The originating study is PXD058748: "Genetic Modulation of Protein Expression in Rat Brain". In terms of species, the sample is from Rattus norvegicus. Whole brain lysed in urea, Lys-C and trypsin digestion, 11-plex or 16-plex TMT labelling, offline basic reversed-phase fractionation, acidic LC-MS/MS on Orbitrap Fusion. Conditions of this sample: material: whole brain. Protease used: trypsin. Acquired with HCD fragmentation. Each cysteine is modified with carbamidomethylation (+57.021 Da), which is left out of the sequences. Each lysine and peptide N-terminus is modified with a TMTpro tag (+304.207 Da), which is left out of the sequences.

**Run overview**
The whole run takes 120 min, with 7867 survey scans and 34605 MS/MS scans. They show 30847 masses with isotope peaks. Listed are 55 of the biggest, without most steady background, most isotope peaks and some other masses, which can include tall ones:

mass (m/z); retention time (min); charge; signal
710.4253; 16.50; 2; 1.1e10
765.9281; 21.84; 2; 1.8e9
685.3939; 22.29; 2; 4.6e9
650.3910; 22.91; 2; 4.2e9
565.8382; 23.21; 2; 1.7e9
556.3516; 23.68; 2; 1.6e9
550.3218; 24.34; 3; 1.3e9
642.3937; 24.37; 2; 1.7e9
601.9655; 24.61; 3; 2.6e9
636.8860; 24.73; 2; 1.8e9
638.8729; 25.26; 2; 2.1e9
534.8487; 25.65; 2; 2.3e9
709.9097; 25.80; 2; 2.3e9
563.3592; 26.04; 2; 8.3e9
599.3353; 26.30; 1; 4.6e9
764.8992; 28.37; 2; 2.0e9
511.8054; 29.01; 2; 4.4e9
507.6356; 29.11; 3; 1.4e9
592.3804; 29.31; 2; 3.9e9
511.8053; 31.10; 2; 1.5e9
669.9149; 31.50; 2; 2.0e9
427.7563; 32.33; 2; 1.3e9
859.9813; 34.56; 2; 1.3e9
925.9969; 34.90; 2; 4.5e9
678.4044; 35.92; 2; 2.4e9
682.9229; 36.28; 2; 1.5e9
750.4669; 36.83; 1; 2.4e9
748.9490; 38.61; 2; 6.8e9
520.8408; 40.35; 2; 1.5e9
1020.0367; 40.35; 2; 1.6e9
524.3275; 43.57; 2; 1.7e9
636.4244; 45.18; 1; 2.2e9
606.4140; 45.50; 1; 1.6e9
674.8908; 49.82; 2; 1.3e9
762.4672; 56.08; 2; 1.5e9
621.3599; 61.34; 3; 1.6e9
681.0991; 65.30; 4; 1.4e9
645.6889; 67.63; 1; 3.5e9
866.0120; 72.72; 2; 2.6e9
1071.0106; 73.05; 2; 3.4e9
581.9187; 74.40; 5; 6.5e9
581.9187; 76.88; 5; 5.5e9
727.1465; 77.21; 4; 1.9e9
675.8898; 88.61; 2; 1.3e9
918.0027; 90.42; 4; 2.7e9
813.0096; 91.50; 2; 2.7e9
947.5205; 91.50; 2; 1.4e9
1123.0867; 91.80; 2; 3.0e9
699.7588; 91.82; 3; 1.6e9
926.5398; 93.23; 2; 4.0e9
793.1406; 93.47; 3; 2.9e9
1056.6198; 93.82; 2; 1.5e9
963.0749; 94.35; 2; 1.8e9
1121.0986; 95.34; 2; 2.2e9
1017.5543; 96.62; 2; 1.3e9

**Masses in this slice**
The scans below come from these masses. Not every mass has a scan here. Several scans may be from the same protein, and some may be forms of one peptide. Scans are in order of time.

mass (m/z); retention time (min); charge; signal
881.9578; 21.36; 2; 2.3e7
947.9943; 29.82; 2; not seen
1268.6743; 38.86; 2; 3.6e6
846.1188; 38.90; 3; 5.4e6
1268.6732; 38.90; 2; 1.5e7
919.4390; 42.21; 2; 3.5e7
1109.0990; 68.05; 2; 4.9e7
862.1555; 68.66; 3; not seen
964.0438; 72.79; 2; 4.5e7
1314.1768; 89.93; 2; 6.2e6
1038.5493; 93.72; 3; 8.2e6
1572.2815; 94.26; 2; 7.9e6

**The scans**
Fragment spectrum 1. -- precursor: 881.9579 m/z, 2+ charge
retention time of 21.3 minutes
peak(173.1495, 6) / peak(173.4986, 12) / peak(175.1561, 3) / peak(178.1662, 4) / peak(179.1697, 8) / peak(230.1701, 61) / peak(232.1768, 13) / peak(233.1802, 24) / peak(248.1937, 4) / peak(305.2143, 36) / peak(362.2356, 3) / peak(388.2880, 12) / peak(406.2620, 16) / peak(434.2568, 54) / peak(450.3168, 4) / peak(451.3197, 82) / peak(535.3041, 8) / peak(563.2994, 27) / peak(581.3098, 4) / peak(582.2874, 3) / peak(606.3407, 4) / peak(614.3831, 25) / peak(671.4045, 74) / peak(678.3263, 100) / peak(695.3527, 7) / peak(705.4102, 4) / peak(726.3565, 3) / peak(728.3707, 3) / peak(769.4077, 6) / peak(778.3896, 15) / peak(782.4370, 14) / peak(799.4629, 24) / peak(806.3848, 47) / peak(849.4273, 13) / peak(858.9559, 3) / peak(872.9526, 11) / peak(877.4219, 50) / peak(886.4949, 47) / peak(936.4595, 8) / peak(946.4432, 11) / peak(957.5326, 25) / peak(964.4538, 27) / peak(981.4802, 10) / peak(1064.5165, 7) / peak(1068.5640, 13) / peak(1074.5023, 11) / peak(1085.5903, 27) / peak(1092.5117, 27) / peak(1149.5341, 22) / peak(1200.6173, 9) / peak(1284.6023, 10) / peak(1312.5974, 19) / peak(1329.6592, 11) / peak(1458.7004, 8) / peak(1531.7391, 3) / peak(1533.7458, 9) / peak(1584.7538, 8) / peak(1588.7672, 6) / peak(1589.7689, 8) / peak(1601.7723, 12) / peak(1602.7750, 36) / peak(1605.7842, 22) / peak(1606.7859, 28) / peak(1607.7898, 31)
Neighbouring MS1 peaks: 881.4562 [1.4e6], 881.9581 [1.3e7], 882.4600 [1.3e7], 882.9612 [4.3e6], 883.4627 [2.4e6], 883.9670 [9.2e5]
Potential peptides:
#1 EEDQASQGYK (near certain, 99%)
Labelled peaks: cleaved tag = 305.21; a1 = 406.26; b1 = 434.26; y1 = 451.32; a2 = 535.30; b2 = 563.30; y2 = 614.38; y3 = 671.40; b3 = 678.33; a4 = 778.39; y4-NH3 = 782.44; y4 = 799.46; b4 = 806.38; a5 = 849.43; p-H2O^2 = 872.95; b5 = 877.42; y5 = 886.49; a6 = 936.46; b6-H2O = 946.44; y6 = 957.53; b6 = 964.45; a7 = 1064.52; y7-NH3 = 1068.56; b7-H2O = 1074.50; y7 = 1085.59; b7 = 1092.51; b8 = 1149.53; y8 = 1200.62; a9 = 1284.60; b9 = 1312.60; y9 = 1329.66

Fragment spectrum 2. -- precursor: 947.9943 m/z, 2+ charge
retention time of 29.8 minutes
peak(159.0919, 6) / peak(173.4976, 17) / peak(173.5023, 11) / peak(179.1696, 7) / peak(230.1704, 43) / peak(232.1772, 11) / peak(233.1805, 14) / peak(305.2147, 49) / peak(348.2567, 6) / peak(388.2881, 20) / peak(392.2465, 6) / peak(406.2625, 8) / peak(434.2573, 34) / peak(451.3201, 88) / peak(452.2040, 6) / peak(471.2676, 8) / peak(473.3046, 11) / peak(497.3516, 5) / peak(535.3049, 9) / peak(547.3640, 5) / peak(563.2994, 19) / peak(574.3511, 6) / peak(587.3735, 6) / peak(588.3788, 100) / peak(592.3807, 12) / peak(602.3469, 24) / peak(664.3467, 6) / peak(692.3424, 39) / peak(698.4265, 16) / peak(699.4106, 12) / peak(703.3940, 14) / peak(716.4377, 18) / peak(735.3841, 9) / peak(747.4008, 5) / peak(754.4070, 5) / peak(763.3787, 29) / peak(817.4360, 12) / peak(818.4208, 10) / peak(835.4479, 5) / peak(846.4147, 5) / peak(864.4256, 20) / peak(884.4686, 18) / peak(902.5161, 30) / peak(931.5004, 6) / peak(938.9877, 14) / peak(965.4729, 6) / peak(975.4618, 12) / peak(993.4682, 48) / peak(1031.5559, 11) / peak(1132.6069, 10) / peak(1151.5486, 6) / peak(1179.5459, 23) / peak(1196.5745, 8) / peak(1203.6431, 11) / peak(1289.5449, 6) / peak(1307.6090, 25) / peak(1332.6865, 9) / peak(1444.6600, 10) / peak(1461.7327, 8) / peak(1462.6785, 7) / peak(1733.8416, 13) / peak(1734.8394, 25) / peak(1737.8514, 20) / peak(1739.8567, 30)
Potential peptides:
#1 EEEATEWQHK (near certain, 99%)
Labelled peaks: imm(W) = 159.09; cleaved tag = 305.21; a1 = 406.26; b1 = 434.26; y1 = 451.32; internal WQH = 452.20; a2 = 535.30; b2 = 563.30; y2 = 588.38; a3 = 664.35; b3 = 692.34; y3-H2O = 698.43; y3-NH3 = 699.41; y3 = 716.44; a4 = 735.38; b4 = 763.38; b5-H2O = 846.41; b5 = 864.43; y4 = 902.52; p-H2O^2 = 938.99; a6 = 965.47; b6-H2O = 975.46; b6 = 993.47; y5 = 1031.56; y6 = 1132.61; a7 = 1151.55; b7 = 1179.55; y7 = 1203.64; b8 = 1307.61; y8 = 1332.69; b9 = 1444.66; y9 = 1461.73

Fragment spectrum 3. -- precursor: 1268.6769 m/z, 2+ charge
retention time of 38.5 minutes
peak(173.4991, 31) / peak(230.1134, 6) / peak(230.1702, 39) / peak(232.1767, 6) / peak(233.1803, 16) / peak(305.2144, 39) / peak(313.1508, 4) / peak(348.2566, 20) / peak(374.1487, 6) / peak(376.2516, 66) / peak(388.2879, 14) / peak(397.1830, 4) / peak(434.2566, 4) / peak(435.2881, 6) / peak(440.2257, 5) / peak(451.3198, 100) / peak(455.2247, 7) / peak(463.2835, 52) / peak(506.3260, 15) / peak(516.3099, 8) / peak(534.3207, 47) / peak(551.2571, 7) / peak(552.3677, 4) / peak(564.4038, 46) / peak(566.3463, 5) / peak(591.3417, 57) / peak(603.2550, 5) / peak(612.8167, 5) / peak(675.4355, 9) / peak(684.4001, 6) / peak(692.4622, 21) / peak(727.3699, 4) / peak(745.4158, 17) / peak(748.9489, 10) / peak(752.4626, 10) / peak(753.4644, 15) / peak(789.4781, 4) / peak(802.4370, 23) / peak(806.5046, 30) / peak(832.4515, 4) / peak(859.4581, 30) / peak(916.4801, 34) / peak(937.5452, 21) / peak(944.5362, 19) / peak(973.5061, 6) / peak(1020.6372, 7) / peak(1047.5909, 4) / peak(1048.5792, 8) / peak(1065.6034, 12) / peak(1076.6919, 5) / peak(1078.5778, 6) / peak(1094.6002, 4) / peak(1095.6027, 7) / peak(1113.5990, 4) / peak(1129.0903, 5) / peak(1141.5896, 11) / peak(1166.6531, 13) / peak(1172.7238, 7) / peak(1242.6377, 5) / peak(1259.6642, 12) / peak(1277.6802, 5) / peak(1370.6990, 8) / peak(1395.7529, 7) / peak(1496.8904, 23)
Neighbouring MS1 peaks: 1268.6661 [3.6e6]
Potential peptides:
#1 ASAGPGGGGPQTQTQMNQLK (near certain, 99%)
Labelled peaks: internal QT = 230.11; cleaved tag = 305.21; internal SAGP = 313.15; a1 = 348.26; internal QMN = 374.15; b1 = 376.25; a2 = 435.29; y1 = 451.32; internal PQTQ = 455.22; b2 = 463.28; a3 = 506.33; b3-H2O = 516.31; b3 = 534.32; y2 = 564.40; b4 = 591.34; y3-NH3 = 675.44; y3 = 692.46; b6 = 745.42; y4-NH3 = 789.48; b7 = 802.44; y4 = 806.50; b8 = 859.46; b9 = 916.48; y5 = 937.55; y16^2 = 973.51; y6-NH3 = 1048.58; y6 = 1065.60; a11 = 1113.60; b11 = 1141.59; y7 = 1166.65; b12 = 1242.64; p-H2O^2 = 1259.66; y8-NH3 = 1277.68; b13 = 1370.70; y9 = 1395.75

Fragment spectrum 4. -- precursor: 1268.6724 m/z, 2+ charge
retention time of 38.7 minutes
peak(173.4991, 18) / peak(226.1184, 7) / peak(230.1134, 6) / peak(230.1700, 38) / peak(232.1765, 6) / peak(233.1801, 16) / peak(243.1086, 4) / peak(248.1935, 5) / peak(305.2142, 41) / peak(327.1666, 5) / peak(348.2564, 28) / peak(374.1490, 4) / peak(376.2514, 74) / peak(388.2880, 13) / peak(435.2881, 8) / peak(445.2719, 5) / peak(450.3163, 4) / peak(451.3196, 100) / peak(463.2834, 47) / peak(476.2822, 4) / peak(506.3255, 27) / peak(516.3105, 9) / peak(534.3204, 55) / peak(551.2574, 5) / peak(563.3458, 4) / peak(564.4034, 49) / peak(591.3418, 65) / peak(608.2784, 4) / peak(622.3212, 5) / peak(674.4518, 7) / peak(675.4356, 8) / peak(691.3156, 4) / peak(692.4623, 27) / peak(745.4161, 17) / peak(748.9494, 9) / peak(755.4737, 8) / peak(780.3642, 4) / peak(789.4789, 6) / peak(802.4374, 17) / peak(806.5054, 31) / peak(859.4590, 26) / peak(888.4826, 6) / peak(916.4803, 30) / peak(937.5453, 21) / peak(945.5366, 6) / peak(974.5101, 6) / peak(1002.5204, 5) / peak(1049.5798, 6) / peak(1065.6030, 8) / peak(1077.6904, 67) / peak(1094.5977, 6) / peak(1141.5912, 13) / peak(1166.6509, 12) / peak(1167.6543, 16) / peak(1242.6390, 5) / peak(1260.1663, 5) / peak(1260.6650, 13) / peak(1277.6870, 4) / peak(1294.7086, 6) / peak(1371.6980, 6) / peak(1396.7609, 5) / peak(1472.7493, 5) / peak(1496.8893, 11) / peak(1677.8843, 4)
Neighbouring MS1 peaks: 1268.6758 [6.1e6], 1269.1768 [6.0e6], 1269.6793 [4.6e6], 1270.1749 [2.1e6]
The same precursor as scan 3 and at about the same time. Recurring here: scan 3's b12, y1, y2, y3, y4, y5, y6 and y7.
Potential peptides:
#1 ASAGPGGGGPQTQTQMNQLK (near certain, 99%)
Labelled peaks: internal PQ = 226.12; internal QT = 230.11; internal NQ = 243.11; cleaved tag = 305.21; internal PQT = 327.17; a1 = 348.26; internal QMN = 374.15; b1 = 376.25; a2 = 435.29; b2-H2O = 445.27; y1 = 451.32; b2 = 463.28; a3 = 506.33; b3-H2O = 516.31; b3 = 534.32; a4 = 563.35; y2 = 564.40; b4 = 591.34; y3-H2O = 674.45; y3-NH3 = 675.44; y3 = 692.46; b6 = 745.42; y4-NH3 = 789.48; b7 = 802.44; y4 = 806.51; b8 = 859.46; a9 = 888.48; b9 = 916.48; y5 = 937.55; y6 = 1065.60; b11 = 1141.59; y7 = 1166.65; y7+i = 1167.65; b12 = 1242.64; p-NH3^2 = 1260.17; p-NH3^2+i = 1260.67; y8-NH3 = 1277.69; y8 = 1294.71; y12 = 1677.88

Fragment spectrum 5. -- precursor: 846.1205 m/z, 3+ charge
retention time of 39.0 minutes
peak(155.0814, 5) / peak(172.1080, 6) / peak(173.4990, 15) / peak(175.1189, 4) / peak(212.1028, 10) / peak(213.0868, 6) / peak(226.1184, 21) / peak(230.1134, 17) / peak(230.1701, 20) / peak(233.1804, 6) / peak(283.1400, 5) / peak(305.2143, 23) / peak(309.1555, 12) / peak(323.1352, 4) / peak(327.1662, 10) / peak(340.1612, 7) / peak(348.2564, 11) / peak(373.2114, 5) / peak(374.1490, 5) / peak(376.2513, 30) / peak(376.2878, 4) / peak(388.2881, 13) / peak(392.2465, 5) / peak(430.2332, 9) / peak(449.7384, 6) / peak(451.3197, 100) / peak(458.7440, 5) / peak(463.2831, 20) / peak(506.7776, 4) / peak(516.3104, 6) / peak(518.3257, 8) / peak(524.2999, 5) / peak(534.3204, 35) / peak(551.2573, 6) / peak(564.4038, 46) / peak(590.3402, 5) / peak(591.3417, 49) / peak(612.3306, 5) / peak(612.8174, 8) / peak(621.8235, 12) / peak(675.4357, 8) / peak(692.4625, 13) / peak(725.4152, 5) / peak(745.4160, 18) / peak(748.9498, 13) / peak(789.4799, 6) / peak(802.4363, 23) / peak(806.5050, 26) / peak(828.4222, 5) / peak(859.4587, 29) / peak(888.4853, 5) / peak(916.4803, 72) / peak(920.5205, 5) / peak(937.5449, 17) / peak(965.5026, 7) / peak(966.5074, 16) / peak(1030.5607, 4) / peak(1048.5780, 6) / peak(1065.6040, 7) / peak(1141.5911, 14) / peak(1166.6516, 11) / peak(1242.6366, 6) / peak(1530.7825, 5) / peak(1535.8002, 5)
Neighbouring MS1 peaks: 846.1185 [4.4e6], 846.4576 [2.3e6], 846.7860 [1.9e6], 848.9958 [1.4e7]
The same neutral mass as scan 3, at another charge and at about the same time. Recurring here: scan 3's b12, y1, y2, y3, y4, y5, y6 and y7.
Potential peptides:
#1 ASAGPGGGGPQTQTQMNQLK (near certain, 99%)
Labelled peaks: internal GP = 155.08; internal GPG = 212.10; internal PQ = 226.12; internal QT = 230.11; internal GPQ = 283.14; cleaved tag = 305.21; internal PQT-H2O = 309.16; internal PQT = 327.17; internal GGPQ = 340.16; a1 = 348.26; internal QMN = 374.15; b1 = 376.25; y1 = 451.32; b2 = 463.28; b3-H2O = 516.31; b3 = 534.32; y2 = 564.40; b4 = 591.34; y3-NH3 = 675.44; y3 = 692.46; b6 = 745.42; y4-NH3 = 789.48; b7 = 802.44; y4 = 806.51; b8 = 859.46; a9 = 888.49; b9 = 916.48; y5-NH3 = 920.52; y5 = 937.54; y6-NH3 = 1048.58; y6 = 1065.60; b11 = 1141.59; y7 = 1166.65; b12 = 1242.64

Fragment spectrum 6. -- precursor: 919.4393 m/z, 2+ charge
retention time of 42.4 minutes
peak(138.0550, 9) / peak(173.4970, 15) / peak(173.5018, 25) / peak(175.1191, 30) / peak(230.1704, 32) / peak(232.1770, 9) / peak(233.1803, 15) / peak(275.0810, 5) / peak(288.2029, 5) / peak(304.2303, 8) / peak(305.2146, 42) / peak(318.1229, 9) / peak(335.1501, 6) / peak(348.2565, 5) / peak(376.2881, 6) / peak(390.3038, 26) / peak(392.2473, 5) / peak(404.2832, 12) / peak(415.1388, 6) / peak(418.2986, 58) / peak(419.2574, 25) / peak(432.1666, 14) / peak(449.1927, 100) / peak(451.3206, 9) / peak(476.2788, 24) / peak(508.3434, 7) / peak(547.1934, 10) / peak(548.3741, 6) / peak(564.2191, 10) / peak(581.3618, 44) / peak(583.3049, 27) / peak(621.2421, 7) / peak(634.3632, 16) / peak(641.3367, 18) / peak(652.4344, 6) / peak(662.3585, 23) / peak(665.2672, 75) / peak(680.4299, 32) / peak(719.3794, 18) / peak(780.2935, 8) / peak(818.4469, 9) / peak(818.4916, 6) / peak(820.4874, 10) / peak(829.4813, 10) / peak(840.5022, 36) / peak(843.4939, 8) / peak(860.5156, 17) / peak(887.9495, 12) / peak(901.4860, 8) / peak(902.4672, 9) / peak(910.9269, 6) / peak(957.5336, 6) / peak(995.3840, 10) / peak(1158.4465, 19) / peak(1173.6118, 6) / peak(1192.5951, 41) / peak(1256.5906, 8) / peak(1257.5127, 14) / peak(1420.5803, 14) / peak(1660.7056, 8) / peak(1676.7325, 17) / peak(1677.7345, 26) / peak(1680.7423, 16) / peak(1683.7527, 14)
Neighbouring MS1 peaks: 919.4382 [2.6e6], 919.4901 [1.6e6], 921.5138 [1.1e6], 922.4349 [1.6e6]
Potential peptides:
#1 LYVYNTDTDNCR (near certain, 99%)
Labelled peaks: y1 = 175.12; internal NC = 275.08; cleaved tag = 305.21; y2-NH3 = 318.12; y2 = 335.15; a1 = 390.30; b1 = 418.30; y3-NH3 = 432.17; y3 = 449.19; y4-NH3 = 547.19; y4 = 564.22; b2 = 581.36; a3 = 652.43; y5 = 665.27; b3 = 680.43; y6 = 780.29; b4 = 843.49; p-NH3^2 = 910.93; b5 = 957.53; y8 = 995.38; y9 = 1158.45; b7 = 1173.61; y10 = 1257.51; y11 = 1420.58

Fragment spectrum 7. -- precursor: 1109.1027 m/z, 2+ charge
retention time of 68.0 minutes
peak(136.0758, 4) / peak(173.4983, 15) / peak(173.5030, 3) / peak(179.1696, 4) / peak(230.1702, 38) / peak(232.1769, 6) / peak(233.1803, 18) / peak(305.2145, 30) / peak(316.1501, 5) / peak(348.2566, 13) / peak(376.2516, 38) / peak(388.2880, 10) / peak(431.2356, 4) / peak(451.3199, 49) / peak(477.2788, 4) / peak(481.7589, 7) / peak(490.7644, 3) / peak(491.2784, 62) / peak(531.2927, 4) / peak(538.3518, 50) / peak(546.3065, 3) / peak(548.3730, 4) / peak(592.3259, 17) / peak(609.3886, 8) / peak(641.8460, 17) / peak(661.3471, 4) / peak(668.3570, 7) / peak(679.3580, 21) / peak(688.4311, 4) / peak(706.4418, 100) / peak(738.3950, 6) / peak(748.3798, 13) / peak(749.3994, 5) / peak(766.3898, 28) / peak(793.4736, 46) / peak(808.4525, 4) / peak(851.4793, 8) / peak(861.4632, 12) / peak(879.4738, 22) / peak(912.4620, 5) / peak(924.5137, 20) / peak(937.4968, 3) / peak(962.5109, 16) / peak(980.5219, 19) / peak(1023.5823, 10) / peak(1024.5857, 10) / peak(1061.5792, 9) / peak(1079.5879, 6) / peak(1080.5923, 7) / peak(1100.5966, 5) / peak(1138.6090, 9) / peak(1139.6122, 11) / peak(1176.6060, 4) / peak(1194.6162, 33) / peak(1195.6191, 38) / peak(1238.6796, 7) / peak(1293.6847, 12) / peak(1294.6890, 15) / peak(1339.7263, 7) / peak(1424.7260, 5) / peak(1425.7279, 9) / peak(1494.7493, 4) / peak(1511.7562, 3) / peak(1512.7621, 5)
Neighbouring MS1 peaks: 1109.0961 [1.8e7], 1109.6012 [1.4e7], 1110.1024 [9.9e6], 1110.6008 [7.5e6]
Potential peptides:
#1 ADTSSLTVDVMSPASK (near certain, 99%)
Labelled peaks: cleaved tag = 305.21; internal TVD = 316.15; a1 = 348.26; b1 = 376.25; y1 = 451.32; b2 = 491.28; y2 = 538.35; b3 = 592.33; y3 = 609.39; b4-H2O = 661.35; b4 = 679.36; y4-H2O = 688.43; y4 = 706.44; a5 = 738.40; b5-H2O = 748.38; b5 = 766.39; y5 = 793.47; a6 = 851.48; b6-H2O = 861.46; b6 = 879.47; y6 = 924.51; b7-H2O = 962.51; b7 = 980.52; y7 = 1023.58; y7+i = 1024.59; b8-H2O = 1061.58; b8 = 1079.59; b8+i = 1080.59; p-NH3^2 = 1100.60; y8 = 1138.61; y8+i = 1139.61; b9-H2O = 1176.61; b9 = 1194.62; b9+i = 1195.62; b10 = 1293.68; b10+i = 1294.69; b11 = 1424.73; b12 = 1511.76; b12+i = 1512.76

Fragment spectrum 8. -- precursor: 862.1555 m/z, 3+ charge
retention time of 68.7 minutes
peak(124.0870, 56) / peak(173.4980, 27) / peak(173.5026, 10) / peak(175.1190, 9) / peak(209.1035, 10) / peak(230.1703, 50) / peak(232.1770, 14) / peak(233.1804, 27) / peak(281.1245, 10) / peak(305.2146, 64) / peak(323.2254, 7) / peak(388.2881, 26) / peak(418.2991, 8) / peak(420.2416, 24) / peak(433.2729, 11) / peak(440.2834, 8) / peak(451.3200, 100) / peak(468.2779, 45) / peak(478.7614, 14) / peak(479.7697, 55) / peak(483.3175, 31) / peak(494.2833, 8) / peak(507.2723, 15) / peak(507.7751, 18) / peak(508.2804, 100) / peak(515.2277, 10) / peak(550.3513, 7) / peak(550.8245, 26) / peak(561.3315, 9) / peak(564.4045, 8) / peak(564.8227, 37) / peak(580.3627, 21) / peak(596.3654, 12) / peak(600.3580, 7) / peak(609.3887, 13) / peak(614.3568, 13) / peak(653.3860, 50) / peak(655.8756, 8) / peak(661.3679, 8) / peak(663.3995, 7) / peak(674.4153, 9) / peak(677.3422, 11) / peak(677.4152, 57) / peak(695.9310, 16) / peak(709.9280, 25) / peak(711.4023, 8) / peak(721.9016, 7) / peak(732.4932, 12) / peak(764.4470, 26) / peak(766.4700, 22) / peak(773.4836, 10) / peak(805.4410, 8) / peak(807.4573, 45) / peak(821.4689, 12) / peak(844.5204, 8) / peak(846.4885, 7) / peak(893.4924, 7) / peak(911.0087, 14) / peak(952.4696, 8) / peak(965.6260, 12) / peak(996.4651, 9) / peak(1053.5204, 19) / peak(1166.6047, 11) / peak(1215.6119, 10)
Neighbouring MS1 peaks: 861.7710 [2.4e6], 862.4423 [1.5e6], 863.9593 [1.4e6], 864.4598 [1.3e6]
Potential peptides:
#1 DLKPENILCESPEK (near certain, 99%)
Labelled peaks: cleaved tag = 305.21; b1 = 420.24; y1 = 451.32; b3^2 = 483.32; y2 = 580.36; b5^2 = 596.37; b6^2 = 653.39; y3 = 677.42; b7^2 = 709.93; y4 = 764.45; b8^2 = 766.47; b9^2 = 846.49; y5 = 893.49; b10^2 = 911.01; b3 = 965.63; y6 = 1053.52; y7 = 1166.60

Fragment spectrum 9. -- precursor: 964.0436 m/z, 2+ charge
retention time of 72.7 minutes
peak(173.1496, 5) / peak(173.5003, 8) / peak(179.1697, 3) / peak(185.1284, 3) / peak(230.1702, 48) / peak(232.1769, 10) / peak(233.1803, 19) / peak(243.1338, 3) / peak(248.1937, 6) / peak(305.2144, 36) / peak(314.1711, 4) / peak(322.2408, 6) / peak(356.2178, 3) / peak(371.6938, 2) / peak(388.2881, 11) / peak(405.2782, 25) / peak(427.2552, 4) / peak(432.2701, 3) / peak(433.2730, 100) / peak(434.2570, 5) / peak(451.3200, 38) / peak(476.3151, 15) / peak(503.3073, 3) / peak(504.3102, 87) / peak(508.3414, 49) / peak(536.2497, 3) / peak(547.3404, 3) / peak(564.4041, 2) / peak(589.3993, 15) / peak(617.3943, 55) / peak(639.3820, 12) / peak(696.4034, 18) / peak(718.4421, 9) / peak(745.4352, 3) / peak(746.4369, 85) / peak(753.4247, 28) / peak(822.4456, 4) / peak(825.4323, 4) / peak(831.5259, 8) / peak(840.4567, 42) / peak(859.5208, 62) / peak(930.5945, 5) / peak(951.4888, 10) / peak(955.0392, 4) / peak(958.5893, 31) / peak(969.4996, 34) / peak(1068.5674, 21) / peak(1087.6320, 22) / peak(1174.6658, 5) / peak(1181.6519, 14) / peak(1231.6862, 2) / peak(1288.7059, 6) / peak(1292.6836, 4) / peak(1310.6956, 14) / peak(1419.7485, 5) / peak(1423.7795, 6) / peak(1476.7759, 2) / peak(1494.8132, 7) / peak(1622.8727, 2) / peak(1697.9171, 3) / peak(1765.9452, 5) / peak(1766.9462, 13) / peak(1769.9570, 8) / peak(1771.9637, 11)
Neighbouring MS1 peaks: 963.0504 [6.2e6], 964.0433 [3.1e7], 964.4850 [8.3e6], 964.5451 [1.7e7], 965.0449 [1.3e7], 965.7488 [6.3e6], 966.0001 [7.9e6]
Potential peptides:
#1 QAIELVESGGMGK (near certain, 99%)
Labelled peaks: internal AI = 185.13; internal IE = 243.13; cleaved tag = 305.21; internal AIE = 314.17; internal IEL = 356.22; a1 = 405.28; internal AIEL = 427.26; b1 = 433.27; y1 = 451.32; a2 = 476.32; b2 = 504.31; y2 = 508.34; a3 = 589.40; b3 = 617.39; y3 = 639.38; y4 = 696.40; a4 = 718.44; b4 = 746.44; y5 = 753.42; y6-H2O = 822.45; a5 = 831.53; y6 = 840.46; b5 = 859.52; a6 = 930.59; y7-H2O = 951.49; p-H2O^2 = 955.04; b6 = 958.59; y7 = 969.50; y8 = 1068.57; b7 = 1087.63; b8 = 1174.67; y9 = 1181.65; b9 = 1231.69; b10 = 1288.71; y10-H2O = 1292.68; y10 = 1310.70; b11 = 1419.75; y11 = 1423.78; b12 = 1476.78; y12 = 1494.81

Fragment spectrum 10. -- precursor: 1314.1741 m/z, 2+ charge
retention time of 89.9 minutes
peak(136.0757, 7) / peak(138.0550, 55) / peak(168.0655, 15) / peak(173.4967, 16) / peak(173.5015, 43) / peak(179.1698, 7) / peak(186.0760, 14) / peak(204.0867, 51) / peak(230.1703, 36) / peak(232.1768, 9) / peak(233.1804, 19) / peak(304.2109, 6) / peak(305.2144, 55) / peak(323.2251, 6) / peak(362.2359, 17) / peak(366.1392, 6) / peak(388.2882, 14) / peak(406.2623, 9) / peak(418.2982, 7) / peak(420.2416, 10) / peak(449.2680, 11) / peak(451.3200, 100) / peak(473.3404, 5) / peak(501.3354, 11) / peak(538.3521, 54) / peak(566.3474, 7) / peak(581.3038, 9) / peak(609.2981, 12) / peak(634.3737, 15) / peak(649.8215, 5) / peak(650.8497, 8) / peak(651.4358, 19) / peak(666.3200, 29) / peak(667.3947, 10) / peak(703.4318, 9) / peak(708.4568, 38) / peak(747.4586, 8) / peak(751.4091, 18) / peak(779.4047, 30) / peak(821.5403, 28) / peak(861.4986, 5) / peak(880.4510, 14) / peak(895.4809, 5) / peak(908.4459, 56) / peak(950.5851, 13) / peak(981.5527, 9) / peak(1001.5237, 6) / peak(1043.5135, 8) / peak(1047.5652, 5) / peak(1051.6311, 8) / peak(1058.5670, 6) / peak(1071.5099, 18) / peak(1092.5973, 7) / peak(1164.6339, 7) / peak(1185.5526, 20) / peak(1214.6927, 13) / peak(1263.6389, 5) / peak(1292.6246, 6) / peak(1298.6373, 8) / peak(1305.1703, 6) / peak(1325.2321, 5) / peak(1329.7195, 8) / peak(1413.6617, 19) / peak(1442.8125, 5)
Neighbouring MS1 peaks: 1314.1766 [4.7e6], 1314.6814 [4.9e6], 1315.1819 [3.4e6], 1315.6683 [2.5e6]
Potential peptides:
#1 GSCGLEYNLDYTELGLSK (near certain, 99%)
Labelled peaks: imm(Y) = 136.08; cleaved tag = 305.21; b1 = 362.24; b2 = 449.27; y1 = 451.32; y2 = 538.35; a3 = 581.30; b3 = 609.30; y3 = 651.44; b4 = 666.32; y4 = 708.46; a5 = 751.41; b5 = 779.40; y5 = 821.54; a6 = 880.45; b6 = 908.45; y6 = 950.59; y15-NH3^2 = 1001.52; a7 = 1043.51; y7 = 1051.63; b7 = 1071.51; b8 = 1185.55; y8 = 1214.69; b9 = 1298.64; p-H2O^2 = 1305.17; y9 = 1329.72; b10 = 1413.66; y10 = 1442.81

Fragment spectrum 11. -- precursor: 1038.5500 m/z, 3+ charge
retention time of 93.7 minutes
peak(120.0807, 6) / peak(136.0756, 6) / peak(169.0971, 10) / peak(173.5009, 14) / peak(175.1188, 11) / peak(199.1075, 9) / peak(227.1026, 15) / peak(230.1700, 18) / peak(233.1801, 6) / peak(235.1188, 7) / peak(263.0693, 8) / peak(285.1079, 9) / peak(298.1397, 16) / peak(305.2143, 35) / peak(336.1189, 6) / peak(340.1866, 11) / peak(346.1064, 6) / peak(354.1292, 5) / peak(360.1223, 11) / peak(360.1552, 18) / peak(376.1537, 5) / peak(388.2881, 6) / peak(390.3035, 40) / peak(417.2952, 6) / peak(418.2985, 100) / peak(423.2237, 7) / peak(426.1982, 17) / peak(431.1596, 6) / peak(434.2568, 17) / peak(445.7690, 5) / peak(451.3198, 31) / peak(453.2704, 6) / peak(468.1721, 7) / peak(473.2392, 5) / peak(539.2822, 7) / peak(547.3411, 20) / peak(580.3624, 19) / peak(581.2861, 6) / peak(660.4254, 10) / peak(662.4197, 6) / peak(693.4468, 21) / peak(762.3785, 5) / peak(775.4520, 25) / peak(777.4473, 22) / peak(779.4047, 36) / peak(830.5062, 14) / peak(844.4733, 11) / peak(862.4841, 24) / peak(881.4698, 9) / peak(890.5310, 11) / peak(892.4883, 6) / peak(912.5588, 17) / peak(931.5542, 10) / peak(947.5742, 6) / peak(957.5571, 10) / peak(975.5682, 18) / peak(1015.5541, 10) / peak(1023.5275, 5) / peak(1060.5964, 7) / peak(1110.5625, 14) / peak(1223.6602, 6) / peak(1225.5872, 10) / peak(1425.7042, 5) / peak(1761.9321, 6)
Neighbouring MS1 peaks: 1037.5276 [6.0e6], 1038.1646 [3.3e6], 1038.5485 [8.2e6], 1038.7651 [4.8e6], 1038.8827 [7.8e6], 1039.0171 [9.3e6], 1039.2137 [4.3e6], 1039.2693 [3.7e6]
Potential peptides:
#1 IPFDLM(ox)DTVPAEQLYETHLEK (near certain, 99%)
Labelled peaks: imm(F) = 120.08; imm(Y) = 136.08; internal PAE = 298.14; cleaved tag = 305.21; internal PFD = 360.16; internal DLM(ox) = 376.15; a1 = 390.30; b1 = 418.30; internal PAEQ = 426.20; y1 = 451.32; internal PFDL = 473.24; internal PAEQL = 539.28; y2 = 580.36; b3 = 662.42; y3 = 693.45; b4 = 777.45; y4 = 830.51; y12^2 = 881.47; b5 = 890.53; y5 = 931.55; y6 = 1060.60; y7 = 1223.66; y12 = 1761.93

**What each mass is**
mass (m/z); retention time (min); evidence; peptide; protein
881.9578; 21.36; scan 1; EEDQASQGYK; Arhgap35
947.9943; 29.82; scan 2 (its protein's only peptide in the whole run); EEEATEWQHK; Rdx (rests on one peptide)
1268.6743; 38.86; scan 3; ASAGPGGGGPQTQTQMNQLK; Ddx6
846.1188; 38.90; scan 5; ASAGPGGGGPQTQTQMNQLK; Ddx6
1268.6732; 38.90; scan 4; ASAGPGGGGPQTQTQMNQLK; Ddx6
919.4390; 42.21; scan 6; LYVYNTDTDNCR; Gorasp2
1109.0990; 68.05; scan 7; ADTSSLTVDVMSPASK; Gorasp2
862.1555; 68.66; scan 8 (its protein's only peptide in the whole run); DLKPENILCESPEK; Mknk1 (rests on one peptide)
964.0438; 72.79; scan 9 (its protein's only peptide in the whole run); QAIELVESGGMGK; Slc9a1 (rests on one peptide)
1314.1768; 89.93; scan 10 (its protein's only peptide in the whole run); GSCGLEYNLDYTELGLSK; Saraf (rests on one peptide)
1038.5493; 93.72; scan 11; IPFDLM(ox)DTVPAEQLYETHLEK; Arhgap35
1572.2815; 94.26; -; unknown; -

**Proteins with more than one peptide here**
- Scans 1 and 11: 2 peptides of Rho GTPase-activating protein 35 (Arhgap35, P81128). These scans cover residues 402-422 and 1190-1199 of its 1499 residues.
- Scans 6 and 7: 2 peptides of Golgi reassembly-stacking protein 2 (Gorasp2, Q9R064). These scans cover residues 163-174 and 407-422 of its 454 residues.